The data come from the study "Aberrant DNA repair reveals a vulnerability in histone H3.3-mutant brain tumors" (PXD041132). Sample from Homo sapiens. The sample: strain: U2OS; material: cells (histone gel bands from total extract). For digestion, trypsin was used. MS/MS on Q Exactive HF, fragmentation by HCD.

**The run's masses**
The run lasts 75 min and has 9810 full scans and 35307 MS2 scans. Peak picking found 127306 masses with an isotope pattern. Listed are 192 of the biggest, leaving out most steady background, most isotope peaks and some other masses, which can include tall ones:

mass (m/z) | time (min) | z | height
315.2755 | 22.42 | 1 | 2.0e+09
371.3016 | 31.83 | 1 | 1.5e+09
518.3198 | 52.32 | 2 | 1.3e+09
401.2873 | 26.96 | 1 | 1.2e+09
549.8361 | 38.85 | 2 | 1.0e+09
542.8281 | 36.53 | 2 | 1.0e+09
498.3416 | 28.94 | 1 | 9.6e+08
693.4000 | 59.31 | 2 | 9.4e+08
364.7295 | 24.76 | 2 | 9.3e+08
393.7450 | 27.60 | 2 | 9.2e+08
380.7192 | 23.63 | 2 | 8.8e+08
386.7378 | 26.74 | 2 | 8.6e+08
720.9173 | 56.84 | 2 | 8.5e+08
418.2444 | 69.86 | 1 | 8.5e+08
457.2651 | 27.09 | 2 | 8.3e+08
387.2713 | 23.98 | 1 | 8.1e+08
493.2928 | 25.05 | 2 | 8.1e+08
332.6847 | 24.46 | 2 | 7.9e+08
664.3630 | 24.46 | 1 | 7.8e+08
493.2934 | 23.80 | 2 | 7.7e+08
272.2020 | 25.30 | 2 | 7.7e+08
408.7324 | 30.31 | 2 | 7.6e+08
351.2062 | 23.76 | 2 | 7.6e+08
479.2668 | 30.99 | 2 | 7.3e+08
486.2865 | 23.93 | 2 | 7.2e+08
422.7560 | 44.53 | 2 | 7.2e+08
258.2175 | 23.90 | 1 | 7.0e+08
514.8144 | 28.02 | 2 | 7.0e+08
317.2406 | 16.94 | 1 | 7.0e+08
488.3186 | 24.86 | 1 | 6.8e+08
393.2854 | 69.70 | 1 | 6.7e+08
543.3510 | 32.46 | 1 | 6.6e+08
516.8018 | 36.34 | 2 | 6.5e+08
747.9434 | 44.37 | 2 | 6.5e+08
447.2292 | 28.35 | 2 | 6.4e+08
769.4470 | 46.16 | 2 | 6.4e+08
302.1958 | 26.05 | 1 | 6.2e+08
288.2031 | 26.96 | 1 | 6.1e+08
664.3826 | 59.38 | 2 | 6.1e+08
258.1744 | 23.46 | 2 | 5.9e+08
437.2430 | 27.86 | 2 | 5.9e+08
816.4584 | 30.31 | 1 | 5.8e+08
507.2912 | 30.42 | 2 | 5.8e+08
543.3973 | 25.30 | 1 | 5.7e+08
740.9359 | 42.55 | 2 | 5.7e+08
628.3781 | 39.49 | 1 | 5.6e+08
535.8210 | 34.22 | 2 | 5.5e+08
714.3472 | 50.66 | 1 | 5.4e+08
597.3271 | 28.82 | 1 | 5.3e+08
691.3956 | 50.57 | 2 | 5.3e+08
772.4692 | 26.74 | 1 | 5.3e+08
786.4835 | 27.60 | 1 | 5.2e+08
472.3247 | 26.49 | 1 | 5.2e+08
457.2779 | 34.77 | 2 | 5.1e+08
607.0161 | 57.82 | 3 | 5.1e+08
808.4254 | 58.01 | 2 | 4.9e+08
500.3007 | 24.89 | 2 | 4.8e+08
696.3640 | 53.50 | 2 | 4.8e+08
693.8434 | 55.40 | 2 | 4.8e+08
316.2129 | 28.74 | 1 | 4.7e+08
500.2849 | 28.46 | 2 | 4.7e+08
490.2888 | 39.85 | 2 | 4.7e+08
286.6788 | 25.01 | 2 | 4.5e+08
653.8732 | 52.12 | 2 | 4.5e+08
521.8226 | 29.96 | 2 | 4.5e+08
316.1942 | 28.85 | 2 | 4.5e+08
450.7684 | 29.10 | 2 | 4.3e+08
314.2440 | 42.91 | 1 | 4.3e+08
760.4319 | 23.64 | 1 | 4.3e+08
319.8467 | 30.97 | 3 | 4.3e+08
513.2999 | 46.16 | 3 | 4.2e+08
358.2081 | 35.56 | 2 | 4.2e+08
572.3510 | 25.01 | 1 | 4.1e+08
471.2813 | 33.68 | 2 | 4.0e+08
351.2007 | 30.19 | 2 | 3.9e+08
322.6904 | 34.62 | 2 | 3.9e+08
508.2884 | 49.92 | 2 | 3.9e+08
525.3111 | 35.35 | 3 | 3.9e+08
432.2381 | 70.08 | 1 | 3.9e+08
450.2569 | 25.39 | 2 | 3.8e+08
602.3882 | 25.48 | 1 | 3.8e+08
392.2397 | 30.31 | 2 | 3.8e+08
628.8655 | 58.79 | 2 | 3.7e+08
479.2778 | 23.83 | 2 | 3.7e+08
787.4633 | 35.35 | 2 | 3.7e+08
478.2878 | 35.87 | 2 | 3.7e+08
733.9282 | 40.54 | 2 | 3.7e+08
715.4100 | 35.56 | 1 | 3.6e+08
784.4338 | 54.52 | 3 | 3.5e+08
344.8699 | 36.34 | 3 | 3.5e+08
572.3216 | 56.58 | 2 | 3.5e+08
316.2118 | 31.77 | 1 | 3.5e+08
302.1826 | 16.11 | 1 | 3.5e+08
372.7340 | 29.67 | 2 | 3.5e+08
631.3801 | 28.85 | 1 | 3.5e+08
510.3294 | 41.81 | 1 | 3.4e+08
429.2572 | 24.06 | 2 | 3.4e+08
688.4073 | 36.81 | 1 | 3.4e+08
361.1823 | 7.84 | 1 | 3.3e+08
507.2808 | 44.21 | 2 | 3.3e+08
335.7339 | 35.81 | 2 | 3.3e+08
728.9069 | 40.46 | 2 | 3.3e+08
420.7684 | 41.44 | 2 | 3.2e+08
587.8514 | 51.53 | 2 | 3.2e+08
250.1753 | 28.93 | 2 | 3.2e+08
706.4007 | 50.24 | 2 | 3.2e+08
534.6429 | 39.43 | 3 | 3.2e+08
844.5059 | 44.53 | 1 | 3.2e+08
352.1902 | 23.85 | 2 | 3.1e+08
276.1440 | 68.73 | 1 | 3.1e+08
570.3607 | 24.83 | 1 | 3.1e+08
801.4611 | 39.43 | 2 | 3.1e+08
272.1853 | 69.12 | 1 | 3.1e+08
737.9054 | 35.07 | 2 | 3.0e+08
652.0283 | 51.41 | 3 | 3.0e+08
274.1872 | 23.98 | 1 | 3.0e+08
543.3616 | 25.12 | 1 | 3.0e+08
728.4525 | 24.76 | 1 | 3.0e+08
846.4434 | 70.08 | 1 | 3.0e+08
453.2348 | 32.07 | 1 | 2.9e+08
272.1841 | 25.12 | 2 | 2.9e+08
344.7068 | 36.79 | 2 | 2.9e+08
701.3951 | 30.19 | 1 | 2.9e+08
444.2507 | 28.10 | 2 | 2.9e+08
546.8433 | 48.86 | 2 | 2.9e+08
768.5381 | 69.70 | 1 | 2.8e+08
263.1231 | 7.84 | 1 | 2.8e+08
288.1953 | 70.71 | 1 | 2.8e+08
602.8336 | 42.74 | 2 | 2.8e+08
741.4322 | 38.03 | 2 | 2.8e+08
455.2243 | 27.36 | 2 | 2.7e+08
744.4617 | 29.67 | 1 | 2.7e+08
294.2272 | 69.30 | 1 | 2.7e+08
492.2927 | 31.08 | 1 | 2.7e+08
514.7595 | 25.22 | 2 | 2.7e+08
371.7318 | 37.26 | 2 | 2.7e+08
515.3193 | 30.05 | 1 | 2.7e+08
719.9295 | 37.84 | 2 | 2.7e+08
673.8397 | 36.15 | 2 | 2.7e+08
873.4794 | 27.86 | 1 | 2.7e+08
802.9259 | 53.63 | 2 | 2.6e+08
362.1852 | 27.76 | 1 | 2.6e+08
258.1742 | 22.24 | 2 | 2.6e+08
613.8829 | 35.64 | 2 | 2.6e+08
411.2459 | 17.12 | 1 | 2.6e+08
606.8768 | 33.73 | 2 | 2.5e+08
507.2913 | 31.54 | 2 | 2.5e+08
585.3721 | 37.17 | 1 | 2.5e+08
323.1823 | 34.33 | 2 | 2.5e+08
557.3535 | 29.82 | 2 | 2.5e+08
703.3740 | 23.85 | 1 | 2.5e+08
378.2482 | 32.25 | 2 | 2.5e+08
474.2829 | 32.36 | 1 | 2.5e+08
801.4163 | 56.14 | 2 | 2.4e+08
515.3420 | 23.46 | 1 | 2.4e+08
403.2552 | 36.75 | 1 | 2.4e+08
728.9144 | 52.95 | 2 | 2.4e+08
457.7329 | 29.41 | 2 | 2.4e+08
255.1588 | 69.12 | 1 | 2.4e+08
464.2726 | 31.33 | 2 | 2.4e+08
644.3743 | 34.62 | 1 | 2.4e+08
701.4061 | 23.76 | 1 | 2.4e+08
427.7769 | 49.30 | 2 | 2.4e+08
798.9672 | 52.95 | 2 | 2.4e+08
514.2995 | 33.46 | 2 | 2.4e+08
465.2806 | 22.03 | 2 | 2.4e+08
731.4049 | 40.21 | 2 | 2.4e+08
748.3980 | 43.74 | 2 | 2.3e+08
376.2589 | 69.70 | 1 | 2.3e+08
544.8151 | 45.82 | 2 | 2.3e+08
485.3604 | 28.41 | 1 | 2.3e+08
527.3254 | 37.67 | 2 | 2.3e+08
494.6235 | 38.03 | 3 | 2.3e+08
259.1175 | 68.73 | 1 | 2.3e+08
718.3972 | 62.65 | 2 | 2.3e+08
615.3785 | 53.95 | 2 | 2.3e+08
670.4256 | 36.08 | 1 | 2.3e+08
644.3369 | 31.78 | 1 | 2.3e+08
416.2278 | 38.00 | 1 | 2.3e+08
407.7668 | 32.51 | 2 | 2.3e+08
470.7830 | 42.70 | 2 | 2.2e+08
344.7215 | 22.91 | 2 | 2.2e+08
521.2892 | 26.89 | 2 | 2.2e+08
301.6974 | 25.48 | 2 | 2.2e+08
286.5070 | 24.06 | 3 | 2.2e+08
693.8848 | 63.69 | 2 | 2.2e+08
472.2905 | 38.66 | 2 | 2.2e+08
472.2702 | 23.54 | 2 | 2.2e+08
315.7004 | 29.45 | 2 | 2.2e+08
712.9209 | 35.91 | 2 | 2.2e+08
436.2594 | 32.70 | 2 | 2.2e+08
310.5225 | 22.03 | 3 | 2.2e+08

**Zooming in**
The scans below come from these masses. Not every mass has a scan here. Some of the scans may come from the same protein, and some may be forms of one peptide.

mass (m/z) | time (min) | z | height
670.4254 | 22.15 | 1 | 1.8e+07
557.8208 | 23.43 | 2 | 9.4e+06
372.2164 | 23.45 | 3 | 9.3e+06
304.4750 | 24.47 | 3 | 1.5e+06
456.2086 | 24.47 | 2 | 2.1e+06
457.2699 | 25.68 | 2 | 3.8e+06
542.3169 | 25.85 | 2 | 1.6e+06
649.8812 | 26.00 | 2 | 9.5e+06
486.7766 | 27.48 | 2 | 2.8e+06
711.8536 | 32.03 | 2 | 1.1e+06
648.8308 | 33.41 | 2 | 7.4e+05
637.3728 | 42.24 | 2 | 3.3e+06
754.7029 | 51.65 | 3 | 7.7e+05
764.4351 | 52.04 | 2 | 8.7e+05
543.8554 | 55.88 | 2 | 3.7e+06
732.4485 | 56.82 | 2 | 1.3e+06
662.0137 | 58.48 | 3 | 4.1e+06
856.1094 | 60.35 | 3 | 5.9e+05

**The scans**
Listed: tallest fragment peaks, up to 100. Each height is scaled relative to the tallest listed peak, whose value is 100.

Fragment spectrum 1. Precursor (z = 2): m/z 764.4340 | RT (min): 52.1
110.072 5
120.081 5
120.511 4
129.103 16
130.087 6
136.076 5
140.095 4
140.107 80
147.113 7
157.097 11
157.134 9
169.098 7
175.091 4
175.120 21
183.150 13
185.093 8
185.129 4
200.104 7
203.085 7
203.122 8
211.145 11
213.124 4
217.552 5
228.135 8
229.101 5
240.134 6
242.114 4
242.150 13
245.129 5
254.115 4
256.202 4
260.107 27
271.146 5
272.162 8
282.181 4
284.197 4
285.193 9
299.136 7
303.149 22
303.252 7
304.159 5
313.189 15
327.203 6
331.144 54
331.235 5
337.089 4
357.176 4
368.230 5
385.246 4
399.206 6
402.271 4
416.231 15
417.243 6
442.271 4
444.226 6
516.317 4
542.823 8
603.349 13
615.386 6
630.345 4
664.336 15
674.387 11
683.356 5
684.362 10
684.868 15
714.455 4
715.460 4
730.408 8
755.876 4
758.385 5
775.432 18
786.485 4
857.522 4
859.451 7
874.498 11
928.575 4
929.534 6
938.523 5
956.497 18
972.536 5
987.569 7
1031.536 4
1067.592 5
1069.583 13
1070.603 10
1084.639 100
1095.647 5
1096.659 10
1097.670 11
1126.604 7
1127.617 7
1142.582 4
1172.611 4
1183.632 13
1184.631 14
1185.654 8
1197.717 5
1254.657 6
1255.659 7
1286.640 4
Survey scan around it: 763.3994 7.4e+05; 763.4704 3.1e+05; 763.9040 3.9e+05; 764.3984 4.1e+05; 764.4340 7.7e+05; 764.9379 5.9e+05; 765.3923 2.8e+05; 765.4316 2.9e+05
Possible sequences: {"MAGAIPLVTAGSQK[Propionyl]K": "probable"}
Peak annotations: 1084.639 is y10, 331.144 is b4, 260.107 is b3, 303.149 is a4, 775.432 is y7, 129.103 is y1-H2O, 313.189 is int AGAI, 416.231 is a5, 603.349 is y5, 242.150 is int GAI, 1069.583 is b12, 874.498 is y8, 674.387 is y6, 542.823 is y10^2+, 272.162 is int VTA, 203.085 is b2, 200.104 is int AGA, 147.113 is y1, 444.226 is b5, 130.087 is y1-NH3, 331.235 is y2, 1197.717 is y11, 282.181 is int AIP, 175.091 is a2, 442.271 is y3-NH3, 385.246 is int LVTA

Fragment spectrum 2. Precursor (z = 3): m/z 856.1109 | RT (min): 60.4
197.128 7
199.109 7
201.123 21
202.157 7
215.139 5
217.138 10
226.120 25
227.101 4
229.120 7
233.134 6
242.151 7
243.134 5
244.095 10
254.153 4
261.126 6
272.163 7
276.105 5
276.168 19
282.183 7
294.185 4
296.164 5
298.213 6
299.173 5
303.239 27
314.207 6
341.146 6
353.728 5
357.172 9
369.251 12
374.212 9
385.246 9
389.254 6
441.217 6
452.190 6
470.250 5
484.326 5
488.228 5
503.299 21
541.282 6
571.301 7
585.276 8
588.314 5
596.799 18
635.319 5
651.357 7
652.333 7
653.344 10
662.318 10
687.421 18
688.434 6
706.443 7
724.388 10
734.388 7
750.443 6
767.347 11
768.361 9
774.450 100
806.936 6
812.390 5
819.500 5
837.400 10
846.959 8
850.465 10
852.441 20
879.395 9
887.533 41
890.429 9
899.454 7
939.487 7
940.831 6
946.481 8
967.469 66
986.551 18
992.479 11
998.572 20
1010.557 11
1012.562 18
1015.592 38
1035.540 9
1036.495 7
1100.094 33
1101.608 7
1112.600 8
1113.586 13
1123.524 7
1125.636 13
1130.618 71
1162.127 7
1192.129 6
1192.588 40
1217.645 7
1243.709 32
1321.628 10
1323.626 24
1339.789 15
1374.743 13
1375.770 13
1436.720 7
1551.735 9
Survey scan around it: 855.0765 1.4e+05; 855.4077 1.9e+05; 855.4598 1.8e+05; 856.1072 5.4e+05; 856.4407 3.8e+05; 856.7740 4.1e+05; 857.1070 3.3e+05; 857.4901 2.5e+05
Possible sequences: {"SILAMHAQDPQMLDQLSK[Propionyl]NITR": "probable"}
Peak annotations: 774.450 is y6, 1130.618 is y9, 967.469 is b9, 887.533 is y7, 1192.588 is b11, 1015.592 is y8, 1243.709 is y10, 226.120 is int PQ, 1323.626 is b12, 201.123 is b2, 503.299 is y4, 998.572 is y8-NH3, 852.441 is b8, 276.168 is y2, 687.421 is y5, 596.799 is b11^2+, 1113.586 is y9-NH3, 1374.743 is y11, 653.344 is b6, 724.388 is b7, 244.095 is int QD, 662.318 is b12^2+, 385.246 is b4, 1551.735 is b14, 1112.600 is y9-H2O, 585.276 is int PQMLD, 197.128 is int IT-H2O, 242.151 is int QL, 1436.720 is b13, 229.120 is int LD, 272.163 is int SK[Propionyl], 314.207 is b3, 452.190 is int HAQD, 341.146 is int QDP, 298.213 is int ILA, 389.254 is y3, 215.139 is int IT, 299.173 is int K[Propionyl]N, 254.153 is int SK[Propionyl]-H2O

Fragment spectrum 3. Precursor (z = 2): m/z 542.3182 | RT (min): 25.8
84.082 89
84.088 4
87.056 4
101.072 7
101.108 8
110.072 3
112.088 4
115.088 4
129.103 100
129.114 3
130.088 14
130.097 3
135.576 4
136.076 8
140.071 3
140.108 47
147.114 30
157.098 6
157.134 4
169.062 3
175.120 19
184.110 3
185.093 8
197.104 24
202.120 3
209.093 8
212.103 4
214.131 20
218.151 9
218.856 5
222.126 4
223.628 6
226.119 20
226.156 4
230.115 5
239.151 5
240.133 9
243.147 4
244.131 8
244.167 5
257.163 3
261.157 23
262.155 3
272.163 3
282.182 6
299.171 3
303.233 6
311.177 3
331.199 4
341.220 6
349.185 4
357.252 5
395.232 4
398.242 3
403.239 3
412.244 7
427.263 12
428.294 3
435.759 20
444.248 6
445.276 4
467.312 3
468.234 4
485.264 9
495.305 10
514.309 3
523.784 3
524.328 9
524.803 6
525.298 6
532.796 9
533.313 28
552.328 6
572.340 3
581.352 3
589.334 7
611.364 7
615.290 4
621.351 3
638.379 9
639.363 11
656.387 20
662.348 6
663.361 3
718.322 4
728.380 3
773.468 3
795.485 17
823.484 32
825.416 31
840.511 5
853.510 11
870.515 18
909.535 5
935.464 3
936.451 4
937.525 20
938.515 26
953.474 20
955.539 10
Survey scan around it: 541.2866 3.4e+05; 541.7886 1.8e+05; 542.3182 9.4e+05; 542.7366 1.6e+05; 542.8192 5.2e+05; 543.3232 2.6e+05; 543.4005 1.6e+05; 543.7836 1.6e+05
Possible sequences: {"GRPK[Propionyl]GSK[Propionyl]NK": "probable"}
Peak annotations: 129.103 is y1-H2O, 84.082 is immonium K-NH3, 823.484 is b7, 147.114 is y1, 533.313 is prec-H2O^2+, 197.104 is b2-NH3, 261.157 is y2, 214.131 is b2, 937.525 is b8, 435.759 is y7^2+, 870.515 is y7, 795.485 is a7, 130.088 is y1-NH3, 639.363 is b6, 495.305 is b4, 101.108 is immonium K, 244.131 is y2-NH3, 412.244 is b7^2+, 589.334 is y5, 611.364 is a6, 552.328 is b5, 239.151 is b4-H2O^2+, 909.535 is a8, 243.147 is y2-H2O, 87.056 is immonium N, 112.088 is immonium R-NH3, 445.276 is y3, 129.114 is immonium R, 403.239 is b7-H2O^2+, 467.312 is a4, 311.177 is b6-H2O^2+, 621.351 is b6-H2O

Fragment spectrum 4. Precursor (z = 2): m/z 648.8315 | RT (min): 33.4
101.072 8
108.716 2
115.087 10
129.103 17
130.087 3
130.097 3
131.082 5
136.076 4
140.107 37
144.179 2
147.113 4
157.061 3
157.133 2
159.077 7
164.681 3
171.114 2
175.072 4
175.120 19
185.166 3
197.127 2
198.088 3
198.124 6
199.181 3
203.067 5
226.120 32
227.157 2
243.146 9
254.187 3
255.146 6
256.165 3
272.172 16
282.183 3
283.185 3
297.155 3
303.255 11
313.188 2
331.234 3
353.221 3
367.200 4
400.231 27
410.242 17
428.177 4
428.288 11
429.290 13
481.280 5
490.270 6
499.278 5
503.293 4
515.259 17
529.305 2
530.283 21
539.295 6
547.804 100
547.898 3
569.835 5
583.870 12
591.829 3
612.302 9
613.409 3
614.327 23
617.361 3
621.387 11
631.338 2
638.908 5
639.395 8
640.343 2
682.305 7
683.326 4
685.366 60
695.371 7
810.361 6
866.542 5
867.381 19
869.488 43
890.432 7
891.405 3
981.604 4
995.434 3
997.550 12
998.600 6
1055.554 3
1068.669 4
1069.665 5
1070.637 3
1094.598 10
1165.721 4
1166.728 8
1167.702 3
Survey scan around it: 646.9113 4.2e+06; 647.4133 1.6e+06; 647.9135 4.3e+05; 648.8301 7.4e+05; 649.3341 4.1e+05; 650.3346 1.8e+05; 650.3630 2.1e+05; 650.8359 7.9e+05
Possible sequences: {"SDPQK[Propionyl]AVDQPR": "probable"}
Peak annotations: 547.804 is y9^2+, 685.366 is y6, 869.488 is y7, 226.120 is int PQ, 400.231 is y3, 614.327 is y5, 175.120 is y1, 515.259 is y4, 410.242 is int PQK[Propionyl], 272.172 is y2, 997.550 is y8, 1094.598 is y9, 612.302 is b5, 101.072 is immonium Q, 695.371 is int PQK[Propionyl]AVD, 198.124 is int PQ-CO, 539.295 is y9-NH3^2+, 490.270 is y8-H2O^2+, 255.146 is y2-NH3, 481.280 is int PQK[Propionyl]A, 499.278 is y8^2+, 203.067 is b2, 428.177 is b4, 175.072 is a2, 256.165 is int K[Propionyl]A, 313.188 is int QK[Propionyl], 171.114 is int AV

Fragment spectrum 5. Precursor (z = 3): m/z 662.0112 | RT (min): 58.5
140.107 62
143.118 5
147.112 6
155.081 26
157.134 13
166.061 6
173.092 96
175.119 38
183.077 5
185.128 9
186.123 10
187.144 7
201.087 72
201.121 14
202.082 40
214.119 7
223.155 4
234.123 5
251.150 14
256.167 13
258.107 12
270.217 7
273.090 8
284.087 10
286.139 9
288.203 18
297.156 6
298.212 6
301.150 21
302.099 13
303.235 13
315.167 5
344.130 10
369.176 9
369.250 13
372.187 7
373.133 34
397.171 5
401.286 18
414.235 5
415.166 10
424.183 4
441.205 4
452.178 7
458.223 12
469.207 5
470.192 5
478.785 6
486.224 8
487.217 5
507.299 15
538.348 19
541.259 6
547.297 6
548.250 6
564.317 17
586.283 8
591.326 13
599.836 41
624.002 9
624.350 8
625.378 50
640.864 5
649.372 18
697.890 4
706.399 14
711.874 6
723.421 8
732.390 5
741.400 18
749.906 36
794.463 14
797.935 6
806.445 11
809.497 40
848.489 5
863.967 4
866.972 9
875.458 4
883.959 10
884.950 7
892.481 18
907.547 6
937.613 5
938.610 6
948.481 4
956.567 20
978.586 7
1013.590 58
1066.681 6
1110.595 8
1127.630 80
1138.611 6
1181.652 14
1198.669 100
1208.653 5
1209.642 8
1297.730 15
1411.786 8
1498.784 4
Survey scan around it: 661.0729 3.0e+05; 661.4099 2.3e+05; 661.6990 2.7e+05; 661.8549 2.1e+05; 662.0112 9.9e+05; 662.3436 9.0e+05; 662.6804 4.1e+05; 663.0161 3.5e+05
Possible sequences: {"AEGDISNVANGFK[Propionyl]SHLIR": "probable"}
Peak annotations: 1198.669 is y10, 173.092 is a2, 1127.630 is y9, 201.087 is b2, 1013.590 is y8, 625.378 is y5, 599.836 is y10^2+, 202.082 is int SN, 809.497 is y6, 175.119 is y1, 749.906 is y13^2+, 373.133 is b4, 301.150 is int SNV, 956.567 is y7, 538.348 is y4, 401.286 is y3, 649.372 is y11^2+, 741.400 is y13-NH3^2+, 892.481 is y16^2+, 288.203 is y2, 564.317 is y9^2+, 1297.730 is y11, 507.299 is y8^2+, 706.399 is y12^2+, 1181.652 is y10-NH3, 251.150 is int HL, 302.099 is int EGD, 591.326 is y10-NH3^2+, 458.223 is a5, 258.107 is b3, 806.445 is y14^2+, 284.087 is int EGD-H2O, 186.123 is int NV-CO, 883.959 is y16-NH3^2+, 286.139 is int GDI, 486.224 is b5, 1411.786 is y12, 1110.595 is y9-NH3, 372.187 is int SNVA, 214.119 is int NV, 297.156 is int ISN-H2O, 797.935 is y14-NH3^2+, 478.785 is y7^2+, 414.235 is int ISNV, 315.167 is int ISN, 183.077 is b2-H2O, 640.864 is y11-NH3^2+, 948.481 is y17-NH3^2+, 863.967 is y15^2+, 223.155 is int HL-CO, 697.890 is y12-NH3^2+

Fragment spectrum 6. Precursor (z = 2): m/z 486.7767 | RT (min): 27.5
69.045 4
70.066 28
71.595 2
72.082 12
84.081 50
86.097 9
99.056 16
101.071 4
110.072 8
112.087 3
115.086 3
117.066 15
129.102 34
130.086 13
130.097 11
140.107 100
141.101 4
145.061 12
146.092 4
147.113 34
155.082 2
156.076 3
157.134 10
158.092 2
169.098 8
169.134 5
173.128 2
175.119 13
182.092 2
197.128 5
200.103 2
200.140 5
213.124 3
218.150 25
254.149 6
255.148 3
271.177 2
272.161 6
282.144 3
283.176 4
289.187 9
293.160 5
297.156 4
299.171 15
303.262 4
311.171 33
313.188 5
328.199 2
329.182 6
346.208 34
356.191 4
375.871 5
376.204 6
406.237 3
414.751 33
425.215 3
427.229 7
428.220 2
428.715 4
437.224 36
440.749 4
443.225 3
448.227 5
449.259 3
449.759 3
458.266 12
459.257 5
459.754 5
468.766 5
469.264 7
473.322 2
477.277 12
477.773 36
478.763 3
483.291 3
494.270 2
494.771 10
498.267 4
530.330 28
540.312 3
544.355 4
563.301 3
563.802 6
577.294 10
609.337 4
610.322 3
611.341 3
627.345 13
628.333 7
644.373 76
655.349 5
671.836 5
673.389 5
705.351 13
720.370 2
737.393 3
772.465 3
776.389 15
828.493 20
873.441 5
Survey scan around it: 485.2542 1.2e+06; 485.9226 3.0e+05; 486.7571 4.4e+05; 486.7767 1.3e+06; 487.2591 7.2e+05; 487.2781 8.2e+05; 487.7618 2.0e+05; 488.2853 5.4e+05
Possible sequences: {"GSK[Propionyl]NK[Propionyl]GAAK": "probable"}
Peak annotations: 644.373 is y6, 84.081 is immonium K-NH3, 477.773 is prec-H2O^2+, 346.208 is y4, 147.113 is y1, 129.102 is y1-H2O, 414.751 is y7^2+, 311.171 is b3-H2O, 530.330 is y5, 218.150 is y2, 828.493 is y7, 117.066 is a2, 299.171 is int K[Propionyl]N, 130.086 is y1-NH3, 627.345 is b5, 145.061 is b2, 458.266 is y8^2+, 289.187 is y3, 427.229 is int NK[Propionyl]GA, 329.182 is b3, 272.161 is y3-NH3, 313.188 is int K[Propionyl]GA, 200.140 is y2-H2O, 356.191 is int NK[Propionyl]G, 609.337 is b5-H2O, 610.322 is b5-NH3, 540.312 is int K[Propionyl]NK[Propionyl]G, 737.393 is b7-H2O, 449.759 is y8-H2O^2+ isotope, 483.291 is int K[Propionyl]NK[Propionyl], 443.225 is b4, 449.259 is y8-H2O^2+, 406.237 is y7-NH3^2+, 425.215 is b4-H2O, 271.177 is y3-H2O, 200.103 is int GAA, 328.199 is y4-H2O

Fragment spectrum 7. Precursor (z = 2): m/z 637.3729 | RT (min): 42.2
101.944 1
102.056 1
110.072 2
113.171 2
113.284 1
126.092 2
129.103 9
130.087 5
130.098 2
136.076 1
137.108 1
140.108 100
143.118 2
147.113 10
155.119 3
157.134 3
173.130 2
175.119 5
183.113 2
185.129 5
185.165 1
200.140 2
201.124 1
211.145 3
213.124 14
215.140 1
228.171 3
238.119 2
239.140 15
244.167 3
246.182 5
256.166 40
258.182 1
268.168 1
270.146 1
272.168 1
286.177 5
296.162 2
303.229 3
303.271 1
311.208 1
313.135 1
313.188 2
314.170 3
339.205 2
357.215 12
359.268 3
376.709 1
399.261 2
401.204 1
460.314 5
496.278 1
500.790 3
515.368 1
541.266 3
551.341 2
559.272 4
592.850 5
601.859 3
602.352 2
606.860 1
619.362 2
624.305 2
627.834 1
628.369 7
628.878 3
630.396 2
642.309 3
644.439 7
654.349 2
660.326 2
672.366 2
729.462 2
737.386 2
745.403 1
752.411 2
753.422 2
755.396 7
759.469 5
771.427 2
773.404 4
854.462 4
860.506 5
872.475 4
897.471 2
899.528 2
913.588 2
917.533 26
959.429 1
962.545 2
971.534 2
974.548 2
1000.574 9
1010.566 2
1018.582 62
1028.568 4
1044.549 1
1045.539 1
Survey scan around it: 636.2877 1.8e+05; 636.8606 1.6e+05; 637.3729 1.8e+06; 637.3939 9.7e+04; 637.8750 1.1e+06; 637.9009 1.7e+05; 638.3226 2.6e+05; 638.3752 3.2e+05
Possible sequences: {"AK[Propionyl]TGTDK[Propionyl]TLVK": "probable"}
Peak annotations: 1018.582 is y9, 256.166 is b2, 917.533 is y8, 239.140 is b2-NH3, 357.215 is b3, 147.113 is y1, 1000.574 is y9-H2O, 129.103 is y1-H2O, 644.439 is y5, 628.369 is prec-H2O^2+, 860.506 is y7, 460.314 is y4, 130.087 is y1-NH3, 246.182 is y2, 759.469 is y6, 592.850 is y10-H2O^2+, 286.177 is int K[Propionyl]T, 1028.568 is b9, 228.171 is a2, 359.268 is y3, 500.790 is y9-H2O^2+, 601.859 is y10^2+, 899.528 is y8-H2O, 897.471 is b8-H2O, 339.205 is b3-H2O, 399.261 is int K[Propionyl]TL, 268.168 is int K[Propionyl]T-H2O, 401.204 is int TDK[Propionyl], 215.140 is int TL, 258.182 is int K[Propionyl]T-CO

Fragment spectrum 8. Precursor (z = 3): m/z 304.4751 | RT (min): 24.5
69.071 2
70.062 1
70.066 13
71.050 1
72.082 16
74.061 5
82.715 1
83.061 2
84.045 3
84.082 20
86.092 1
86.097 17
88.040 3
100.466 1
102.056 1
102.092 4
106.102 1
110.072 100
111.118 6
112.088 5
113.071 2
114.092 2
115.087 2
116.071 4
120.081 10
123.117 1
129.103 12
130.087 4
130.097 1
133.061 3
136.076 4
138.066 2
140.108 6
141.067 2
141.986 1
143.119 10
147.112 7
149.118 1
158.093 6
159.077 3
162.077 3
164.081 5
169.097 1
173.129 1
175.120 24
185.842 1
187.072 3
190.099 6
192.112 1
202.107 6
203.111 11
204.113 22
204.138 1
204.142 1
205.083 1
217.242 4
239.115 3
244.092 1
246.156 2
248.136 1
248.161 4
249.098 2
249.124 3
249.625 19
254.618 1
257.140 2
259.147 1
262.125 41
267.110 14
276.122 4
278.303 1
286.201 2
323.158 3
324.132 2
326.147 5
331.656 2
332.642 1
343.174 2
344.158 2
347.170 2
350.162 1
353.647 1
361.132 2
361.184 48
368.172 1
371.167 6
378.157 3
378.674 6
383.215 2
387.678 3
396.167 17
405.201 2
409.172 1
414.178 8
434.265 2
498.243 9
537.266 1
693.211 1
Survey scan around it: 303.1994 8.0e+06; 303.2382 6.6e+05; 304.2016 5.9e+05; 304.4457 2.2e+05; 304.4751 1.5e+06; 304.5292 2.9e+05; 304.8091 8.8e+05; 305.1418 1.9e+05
Possible sequences: {"HEFHGER": "secure"}
Peak annotations: 110.072 is immonium H, 361.184 is y3, 175.120 is y1, 249.625 is y4^2+, 396.167 is b3-H2O, 267.110 is b2, 120.081 is immonium F, 498.243 is y4, 414.178 is b3, 378.674 is y6-H2O^2+, 158.093 is y1-NH3, 112.088 is immonium R-NH3, 276.122 is b4^2+, 84.045 is immonium E-H2O, 239.115 is a2, 323.158 is y5^2+, 387.678 is y6^2+, 159.077 is int GE-CO, 187.072 is int GE, 249.098 is b2-H2O, 343.174 is y3-H2O, 344.158 is y3-NH3, 324.132 is int HGE, 102.056 is immonium E

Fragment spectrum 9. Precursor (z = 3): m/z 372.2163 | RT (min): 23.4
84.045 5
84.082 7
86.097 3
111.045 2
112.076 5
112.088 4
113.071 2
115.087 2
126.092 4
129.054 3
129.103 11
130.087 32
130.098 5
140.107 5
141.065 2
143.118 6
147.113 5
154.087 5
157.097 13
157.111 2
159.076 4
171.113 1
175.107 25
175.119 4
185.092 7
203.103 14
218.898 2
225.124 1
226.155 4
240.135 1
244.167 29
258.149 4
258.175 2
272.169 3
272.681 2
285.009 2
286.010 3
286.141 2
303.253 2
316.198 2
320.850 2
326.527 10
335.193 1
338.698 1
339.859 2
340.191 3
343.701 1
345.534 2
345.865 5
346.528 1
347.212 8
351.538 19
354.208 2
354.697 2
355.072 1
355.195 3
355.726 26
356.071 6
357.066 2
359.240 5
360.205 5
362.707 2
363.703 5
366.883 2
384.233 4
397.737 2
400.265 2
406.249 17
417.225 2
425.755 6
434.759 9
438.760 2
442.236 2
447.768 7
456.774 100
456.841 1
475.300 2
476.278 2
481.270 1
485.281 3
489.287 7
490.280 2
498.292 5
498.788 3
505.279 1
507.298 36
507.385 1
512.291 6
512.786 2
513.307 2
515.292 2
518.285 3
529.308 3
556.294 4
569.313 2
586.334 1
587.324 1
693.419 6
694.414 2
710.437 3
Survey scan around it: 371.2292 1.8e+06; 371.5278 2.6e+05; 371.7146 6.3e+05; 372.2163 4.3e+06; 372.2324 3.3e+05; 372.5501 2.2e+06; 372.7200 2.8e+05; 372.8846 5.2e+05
Possible sequences: {"TTTTPGRKPR": "secure"}
Peak annotations: 456.774 is y8^2+, 507.298 is y9^2+, 355.726 is y6^2+, 175.107 is a2, 406.249 is y7^2+, 203.103 is b2, 347.212 is y6-NH3^2+, 447.768 is y8-H2O^2+, 185.092 is b2-H2O, 84.082 is immonium K-NH3, 693.419 is y6-NH3, 498.292 is y9-H2O^2+, 175.119 is y1, 112.088 is immonium R-NH3, 226.155 is int KP, 710.437 is y6, 498.788 is y9-NH3^2+, 272.169 is y2, 400.265 is y3, 397.737 is y7-NH3^2+, 286.141 is b3-H2O, 157.111 is y1-H2O

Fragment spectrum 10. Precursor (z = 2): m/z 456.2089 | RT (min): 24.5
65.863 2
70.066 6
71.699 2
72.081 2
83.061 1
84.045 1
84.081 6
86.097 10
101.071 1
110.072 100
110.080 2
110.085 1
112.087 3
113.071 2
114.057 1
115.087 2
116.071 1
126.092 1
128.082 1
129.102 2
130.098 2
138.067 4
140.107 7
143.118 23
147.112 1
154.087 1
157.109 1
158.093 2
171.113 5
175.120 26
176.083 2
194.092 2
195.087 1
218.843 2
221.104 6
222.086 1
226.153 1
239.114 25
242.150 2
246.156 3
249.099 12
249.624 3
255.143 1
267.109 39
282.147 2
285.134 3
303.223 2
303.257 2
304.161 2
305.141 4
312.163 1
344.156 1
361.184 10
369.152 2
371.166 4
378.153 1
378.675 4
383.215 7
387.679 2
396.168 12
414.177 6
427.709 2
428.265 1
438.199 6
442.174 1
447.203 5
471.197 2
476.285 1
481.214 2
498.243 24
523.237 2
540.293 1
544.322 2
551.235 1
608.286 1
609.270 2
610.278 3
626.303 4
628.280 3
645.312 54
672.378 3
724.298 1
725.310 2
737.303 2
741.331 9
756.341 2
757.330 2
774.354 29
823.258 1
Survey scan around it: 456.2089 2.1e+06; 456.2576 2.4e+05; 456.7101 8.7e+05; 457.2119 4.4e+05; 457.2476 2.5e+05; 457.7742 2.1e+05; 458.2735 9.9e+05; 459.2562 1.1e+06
The same neutral mass as scan 8, at another charge and at about the same time. Recurring here: scan 8's b2, b3, y1, y3, y4, y4^2+ and y6^2+.
Possible sequences: {"HEFHGER": "secure"}
Peak annotations: 110.072 is immonium H, 645.312 is y5, 267.109 is b2, 774.354 is y6, 175.120 is y1, 239.114 is a2, 498.243 is y4, 396.168 is b3-H2O, 249.099 is b2-H2O, 361.184 is y3, 414.177 is b3, 447.203 is prec-H2O^2+, 378.675 is y6-H2O^2+, 285.134 is int FH, 249.624 is y4^2+, 628.280 is y5-NH3, 112.087 is immonium R-NH3, 756.341 is y6-H2O, 481.214 is y4-NH3, 757.330 is y6-NH3, 158.093 is y1-NH3, 387.679 is y6^2+, 471.197 is int EFHG, 304.161 is y2, 369.152 is b6^2+, 737.303 is b6, 551.235 is b4, 157.109 is y1-H2O, 195.087 is int HG, 84.045 is immonium E-H2O, 344.156 is y3-NH3

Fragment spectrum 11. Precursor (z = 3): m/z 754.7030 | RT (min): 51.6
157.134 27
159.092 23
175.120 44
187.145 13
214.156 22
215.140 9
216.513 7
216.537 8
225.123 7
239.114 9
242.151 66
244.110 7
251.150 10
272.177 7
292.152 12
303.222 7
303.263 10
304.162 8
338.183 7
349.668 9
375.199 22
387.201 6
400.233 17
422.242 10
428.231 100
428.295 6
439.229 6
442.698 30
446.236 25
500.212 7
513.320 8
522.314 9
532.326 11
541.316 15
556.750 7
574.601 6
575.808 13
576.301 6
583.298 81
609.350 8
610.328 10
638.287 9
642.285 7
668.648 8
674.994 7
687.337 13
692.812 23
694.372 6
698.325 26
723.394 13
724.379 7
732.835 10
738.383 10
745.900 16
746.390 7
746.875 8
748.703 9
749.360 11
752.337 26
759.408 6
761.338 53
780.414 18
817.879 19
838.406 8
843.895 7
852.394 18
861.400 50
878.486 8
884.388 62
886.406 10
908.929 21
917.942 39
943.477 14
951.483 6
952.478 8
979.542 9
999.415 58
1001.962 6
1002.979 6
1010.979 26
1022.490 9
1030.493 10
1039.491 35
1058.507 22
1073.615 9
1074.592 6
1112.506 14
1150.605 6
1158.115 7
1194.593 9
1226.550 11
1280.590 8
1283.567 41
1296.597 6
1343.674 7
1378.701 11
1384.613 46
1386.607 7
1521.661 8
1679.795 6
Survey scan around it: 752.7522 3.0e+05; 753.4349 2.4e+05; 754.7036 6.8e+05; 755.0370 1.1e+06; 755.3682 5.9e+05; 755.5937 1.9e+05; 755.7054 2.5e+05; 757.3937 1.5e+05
Possible sequences: {"K[Propionyl]GWLSLHTGNLDGEDHAAER": "probable"}
Peak annotations: 428.231 is b3, 583.298 is y5, 242.151 is b2, 884.388 is y8, 999.415 is y9, 761.338 is y14^2+, 861.400 is y16^2+, 1384.613 is y13, 175.120 is y1, 1283.567 is y12, 917.942 is y17^2+, 1039.491 is y19^2+, 442.698 is y8^2+, 157.134 is a1, 698.325 is y6, 752.337 is y14-H2O^2+, 1010.979 is y18^2+, 446.236 is y4, 692.812 is y13^2+, 159.092 is immonium W, 214.156 is a2, 375.199 is y3, 908.929 is b16^2+, 817.879 is y15^2+, 852.394 is y16-H2O^2+, 400.233 is a3, 541.316 is b4, 1112.506 is y10, 575.808 is b10^2+, 292.152 is y5^2+, 1378.701 is b12, 1226.550 is y11, 1030.493 is y19-H2O^2+, 610.328 is b5-H2O, 251.150 is int LH, 349.668 is y6^2+, 979.542 is b8, 239.114 is int HT, 748.703 is prec-H2O^3+, 1521.661 is y14, 304.162 is y2, 513.320 is a4, 878.486 is b7, 500.212 is y9^2+, 338.183 is int SLH, 642.285 is y12^2+, 556.750 is y10^2+, 244.110 is int GW, 225.123 is b2-NH3, 387.201 is int WLS, 439.229 is int SLHT, 1679.795 is b15, 1150.605 is b10, 1001.962 is y18-H2O^2+

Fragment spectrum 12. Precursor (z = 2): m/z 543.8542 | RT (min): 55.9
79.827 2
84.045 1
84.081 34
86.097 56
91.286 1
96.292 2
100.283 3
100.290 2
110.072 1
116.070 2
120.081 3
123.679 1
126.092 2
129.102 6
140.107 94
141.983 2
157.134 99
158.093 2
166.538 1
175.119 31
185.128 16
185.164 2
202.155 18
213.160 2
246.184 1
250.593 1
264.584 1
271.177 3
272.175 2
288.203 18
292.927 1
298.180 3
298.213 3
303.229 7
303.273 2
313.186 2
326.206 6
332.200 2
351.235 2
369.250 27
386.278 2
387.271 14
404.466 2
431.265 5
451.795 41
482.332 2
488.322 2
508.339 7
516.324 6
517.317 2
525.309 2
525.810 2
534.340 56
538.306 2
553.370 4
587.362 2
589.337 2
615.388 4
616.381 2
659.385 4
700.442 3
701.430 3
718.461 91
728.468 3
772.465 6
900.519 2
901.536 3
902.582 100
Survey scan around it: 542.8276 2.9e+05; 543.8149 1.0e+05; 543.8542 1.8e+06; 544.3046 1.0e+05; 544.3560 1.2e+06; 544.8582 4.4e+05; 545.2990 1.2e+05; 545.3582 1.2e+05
Possible sequences: {"AIK[Propionyl]K[Propionyl]FVIR": "probable"}
Peak annotations: 902.582 is y6, 157.134 is a2, 718.461 is y5, 86.097 is immonium L/I, 534.340 is y4, 451.795 is y6^2+, 175.119 is y1, 369.250 is b3, 288.203 is y2, 185.128 is b2, 387.271 is y3, 508.339 is y7^2+, 431.265 is int K[Propionyl]FV, 615.388 is int K[Propionyl]K[Propionyl]FV, 553.370 is b4, 298.213 is int IK[Propionyl], 120.081 is immonium F, 701.430 is y5-NH3, 271.177 is y2-NH3, 700.442 is b5, 185.164 is int VI-CO, 517.317 is y4-NH3, 482.332 is int IK[Propionyl]K[Propionyl], 158.093 is y1-NH3, 213.160 is int VI, 351.235 is b3-H2O

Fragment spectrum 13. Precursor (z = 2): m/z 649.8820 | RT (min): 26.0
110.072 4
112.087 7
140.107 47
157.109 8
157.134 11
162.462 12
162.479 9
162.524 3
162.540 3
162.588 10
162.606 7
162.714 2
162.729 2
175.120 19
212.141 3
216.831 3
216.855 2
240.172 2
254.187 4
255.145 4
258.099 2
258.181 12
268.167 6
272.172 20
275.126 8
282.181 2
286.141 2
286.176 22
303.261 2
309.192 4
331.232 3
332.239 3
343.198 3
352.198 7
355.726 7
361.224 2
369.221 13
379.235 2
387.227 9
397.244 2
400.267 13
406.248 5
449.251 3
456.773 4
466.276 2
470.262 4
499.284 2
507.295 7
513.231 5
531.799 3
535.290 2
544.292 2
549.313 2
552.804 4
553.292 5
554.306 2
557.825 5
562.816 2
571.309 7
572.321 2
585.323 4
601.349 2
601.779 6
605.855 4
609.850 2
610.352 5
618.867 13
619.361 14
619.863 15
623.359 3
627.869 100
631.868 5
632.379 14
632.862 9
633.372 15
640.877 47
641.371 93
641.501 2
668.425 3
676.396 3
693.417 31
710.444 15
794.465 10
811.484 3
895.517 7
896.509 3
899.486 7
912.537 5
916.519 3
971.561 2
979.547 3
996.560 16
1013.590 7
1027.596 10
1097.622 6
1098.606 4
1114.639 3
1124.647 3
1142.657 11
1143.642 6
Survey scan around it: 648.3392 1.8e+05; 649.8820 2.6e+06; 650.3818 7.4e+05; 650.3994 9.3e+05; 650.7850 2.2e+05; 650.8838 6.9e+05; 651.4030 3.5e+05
Compared with scan 9, the neutral mass is about 184.12 Da heavier. Recurring here: scan 9's y1, y2, y3, y6, y6^2+, y7^2+, y8^2+ and y9^2+. Moved by the same mass: that scan's b2 to 387.227 (b3 here).
Possible sequences: {"K[Propionyl]TTTTPGRKPR": "favoured", "[Propionyl]-KTTTTPGRKPR": "outside chance"}
Peak annotations under the best match: 641.371 is prec-NH3^2+, 640.877 is prec-H2O^2+, 693.417 is y6-NH3, 286.176 is b2, 272.172 is y2, 175.120 is y1, 996.560 is y9-NH3, 710.444 is y6, 400.267 is y3, 258.181 is a2, 157.134 is a1, 1027.596 is b9, 794.465 is y7-NH3, 387.227 is b3, 157.109 is y1-H2O, 899.486 is b8, 112.087 is immonium R-NH3, 507.295 is y9^2+, 355.726 is y6^2+, 571.309 is b5-H2O, 895.517 is y8-NH3, 1013.590 is y9, 268.167 is b2-H2O, 1097.622 is y10-NH3, 557.825 is y10^2+, 406.248 is y7^2+, 912.537 is y8, 456.773 is y8^2+, 470.262 is b4-H2O, 255.145 is y2-NH3, 1124.647 is b10, 811.484 is y7, 1114.639 is y10, 554.306 is b10-NH3^2+, 549.313 is y10-NH3^2+, 397.244 is y7-H2O^2+, 562.816 is b10^2+

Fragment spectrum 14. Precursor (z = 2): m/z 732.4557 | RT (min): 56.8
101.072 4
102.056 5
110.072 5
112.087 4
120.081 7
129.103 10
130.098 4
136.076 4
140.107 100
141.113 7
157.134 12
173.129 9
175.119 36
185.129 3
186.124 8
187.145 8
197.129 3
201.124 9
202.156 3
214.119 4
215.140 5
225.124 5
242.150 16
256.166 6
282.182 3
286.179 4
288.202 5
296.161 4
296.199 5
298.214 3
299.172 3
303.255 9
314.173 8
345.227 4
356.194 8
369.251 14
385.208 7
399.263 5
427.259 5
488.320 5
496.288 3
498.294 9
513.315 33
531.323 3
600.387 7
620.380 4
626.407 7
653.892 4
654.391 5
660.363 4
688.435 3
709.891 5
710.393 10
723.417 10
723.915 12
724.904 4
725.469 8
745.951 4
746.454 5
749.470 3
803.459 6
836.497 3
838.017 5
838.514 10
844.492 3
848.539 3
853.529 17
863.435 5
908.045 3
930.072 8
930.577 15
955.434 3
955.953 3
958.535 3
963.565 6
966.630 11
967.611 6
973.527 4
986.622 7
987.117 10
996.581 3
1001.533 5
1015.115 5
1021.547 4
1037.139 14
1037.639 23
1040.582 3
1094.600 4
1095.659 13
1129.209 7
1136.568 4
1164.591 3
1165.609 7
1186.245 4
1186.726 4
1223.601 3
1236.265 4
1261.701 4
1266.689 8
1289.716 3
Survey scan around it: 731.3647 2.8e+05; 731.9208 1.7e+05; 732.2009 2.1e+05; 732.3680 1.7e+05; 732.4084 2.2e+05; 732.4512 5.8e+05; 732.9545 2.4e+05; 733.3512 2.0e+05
Possible sequences: {"IAK[Propionyl]EIQVIPLQR": "probable"}
Peak annotations: 175.119 is y1, 513.315 is y4, 853.529 is y7, 369.251 is b3, 1095.659 is y9, 157.134 is a2, 838.514 is b7, 498.294 is b4, 725.469 is y6, 626.407 is y5, 385.208 is int AK[Propionyl]E, 427.259 is int K[Propionyl]EI, 102.056 is immonium E, 101.072 is immonium Q, 112.087 is immonium R-NH3, 185.129 is b2, 836.497 is y7-NH3, 496.288 is y4-NH3

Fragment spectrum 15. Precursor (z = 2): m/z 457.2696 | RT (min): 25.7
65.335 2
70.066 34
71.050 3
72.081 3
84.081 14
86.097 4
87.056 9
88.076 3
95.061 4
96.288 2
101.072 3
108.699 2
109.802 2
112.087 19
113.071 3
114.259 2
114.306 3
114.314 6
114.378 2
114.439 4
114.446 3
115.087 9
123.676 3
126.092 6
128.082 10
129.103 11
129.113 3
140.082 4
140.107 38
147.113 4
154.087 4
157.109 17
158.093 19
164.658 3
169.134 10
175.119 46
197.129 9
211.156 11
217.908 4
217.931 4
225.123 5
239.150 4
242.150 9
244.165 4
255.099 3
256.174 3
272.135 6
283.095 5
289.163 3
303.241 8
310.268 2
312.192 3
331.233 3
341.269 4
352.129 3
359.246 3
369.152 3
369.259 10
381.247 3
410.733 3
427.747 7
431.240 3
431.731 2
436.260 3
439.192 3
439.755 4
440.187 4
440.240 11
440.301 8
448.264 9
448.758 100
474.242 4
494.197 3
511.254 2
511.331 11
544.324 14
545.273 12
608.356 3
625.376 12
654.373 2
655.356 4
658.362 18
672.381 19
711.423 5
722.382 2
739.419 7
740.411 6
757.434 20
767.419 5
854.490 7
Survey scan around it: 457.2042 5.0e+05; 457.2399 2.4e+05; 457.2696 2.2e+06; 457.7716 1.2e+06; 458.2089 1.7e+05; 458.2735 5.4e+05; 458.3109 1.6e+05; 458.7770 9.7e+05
Possible sequences: {"RVIAANNR": "secure"}
Peak annotations: 448.758 is prec-NH3^2+, 175.119 is y1, 757.434 is y7, 112.087 is immonium R-NH3, 158.093 is y1-NH3, 658.362 is y6, 157.109 is y1-H2O, 625.376 is b6, 545.273 is y5, 511.331 is b5, 369.259 is b3, 448.264 is prec-H2O^2+, 87.056 is immonium N, 440.301 is b4, 739.419 is b7, 740.411 is y7-NH3, 272.135 is y2-NH3, 711.423 is a7, 239.150 is b2-NH3, 474.242 is y4, 86.097 is immonium L/I, 341.269 is a3, 608.356 is b6-NH3, 72.081 is immonium V, 256.174 is b2, 129.113 is a1, 289.163 is y2, 722.382 is b7-NH3

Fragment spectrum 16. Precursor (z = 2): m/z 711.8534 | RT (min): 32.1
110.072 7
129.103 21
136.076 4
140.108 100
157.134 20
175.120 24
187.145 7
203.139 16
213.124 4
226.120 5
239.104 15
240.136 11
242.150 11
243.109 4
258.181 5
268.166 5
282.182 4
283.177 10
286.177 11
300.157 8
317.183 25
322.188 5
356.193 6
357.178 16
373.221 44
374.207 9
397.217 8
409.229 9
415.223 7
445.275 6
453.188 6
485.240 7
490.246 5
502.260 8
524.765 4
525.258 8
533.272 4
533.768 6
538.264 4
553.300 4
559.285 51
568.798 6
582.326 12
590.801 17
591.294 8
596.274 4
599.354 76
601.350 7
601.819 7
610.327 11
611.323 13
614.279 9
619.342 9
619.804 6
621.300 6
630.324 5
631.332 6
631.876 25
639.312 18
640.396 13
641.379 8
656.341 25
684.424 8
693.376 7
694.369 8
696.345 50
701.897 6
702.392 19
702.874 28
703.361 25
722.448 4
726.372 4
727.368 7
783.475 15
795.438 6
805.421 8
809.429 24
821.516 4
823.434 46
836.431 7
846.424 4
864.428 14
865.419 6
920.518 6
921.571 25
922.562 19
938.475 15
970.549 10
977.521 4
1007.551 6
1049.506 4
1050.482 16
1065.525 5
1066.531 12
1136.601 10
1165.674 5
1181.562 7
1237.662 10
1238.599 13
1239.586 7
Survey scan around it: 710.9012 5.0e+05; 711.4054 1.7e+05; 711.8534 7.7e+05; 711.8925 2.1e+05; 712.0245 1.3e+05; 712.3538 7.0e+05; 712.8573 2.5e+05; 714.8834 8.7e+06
Possible sequences: {"K[Propionyl]GDQELHGEPTR": "favoured", "[Propionyl]-KGDQELHGEPTR": "outside chance"}
Peak annotations under the best match: 559.285 is y5, 696.345 is y6, 373.221 is y3, 175.120 is y1, 809.429 is y7, 157.134 is a1, 1050.482 is b9, 357.178 is b3, 938.475 is y8, 864.428 is b7, 1238.599 is y11, 1066.531 is y9, 242.150 is b2, 614.279 is b5, 525.258 is y9-NH3^2+, 502.260 is y4, 836.431 is a7, 1181.562 is y10, 110.072 is immonium H, 485.240 is b4, 727.368 is b6, 533.768 is y9^2+, 619.804 is y11^2+, 356.193 is y3-NH3, 596.274 is b5-H2O, 524.765 is y9-H2O^2+, 1049.506 is y9-NH3, 846.424 is b7-H2O

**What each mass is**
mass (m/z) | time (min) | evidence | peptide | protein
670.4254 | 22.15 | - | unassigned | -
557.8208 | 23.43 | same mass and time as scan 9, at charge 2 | TTTTPGRKPR | HMGA1
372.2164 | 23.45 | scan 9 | TTTTPGRKPR | HMGA1
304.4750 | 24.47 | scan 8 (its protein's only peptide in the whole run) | HEFHGER | SEPTIN10 (rests on one peptide)
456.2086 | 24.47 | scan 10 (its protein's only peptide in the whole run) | HEFHGER | SEPTIN10 (rests on one peptide)
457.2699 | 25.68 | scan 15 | RVIAANNR | IMPA1
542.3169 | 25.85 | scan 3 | GRPK[Propionyl]GSK[Propionyl]NK | HMGA1 (or a close relative)
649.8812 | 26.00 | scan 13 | K[Propionyl]TTTTPGRKPR (site uncertain) | HMGA1
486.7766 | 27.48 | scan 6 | GSK[Propionyl]NK[Propionyl]GAAK | HMGA1
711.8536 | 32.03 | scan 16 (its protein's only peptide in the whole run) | K[Propionyl]GDQELHGEPTR (site uncertain) | CADM3 (rests on one peptide)
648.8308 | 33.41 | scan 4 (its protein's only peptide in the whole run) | SDPQK[Propionyl]AVDQPR | MBD3 (rests on one peptide)
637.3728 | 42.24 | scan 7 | AK[Propionyl]TGTDK[Propionyl]TLVK | COTL1
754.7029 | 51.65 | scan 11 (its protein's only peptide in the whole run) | K[Propionyl]GWLSLHTGNLDGEDHAAER | MRPS24 (rests on one peptide)
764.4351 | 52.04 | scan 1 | MAGAIPLVTAGSQK[Propionyl]K | TP53I3
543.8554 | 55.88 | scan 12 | AIK[Propionyl]K[Propionyl]FVIR | RPS26P11 (or a close relative)
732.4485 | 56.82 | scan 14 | IAK[Propionyl]EIQVIPLQR | IMPA1
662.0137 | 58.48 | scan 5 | AEGDISNVANGFK[Propionyl]SHLIR | ATXN10
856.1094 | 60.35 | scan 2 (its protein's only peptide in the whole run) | SILAMHAQDPQMLDQLSK[Propionyl]NITR | LDB1 (rests on one peptide)

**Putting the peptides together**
- Scans 3, 6, 9 and 13: 4 peptides of High mobility group protein HMG-I/HMG-Y (HMGA1, P17096). These scans cover residues 59-71 and 74-84 of its 107 residues. 1 of the peptides could also come from a close relative.
- Scans 14 and 15: 2 peptides of Inositol monophosphatase 1 (IMPA1, P29218). These scans cover residues 249-256 and 262-273 of its 277 residues.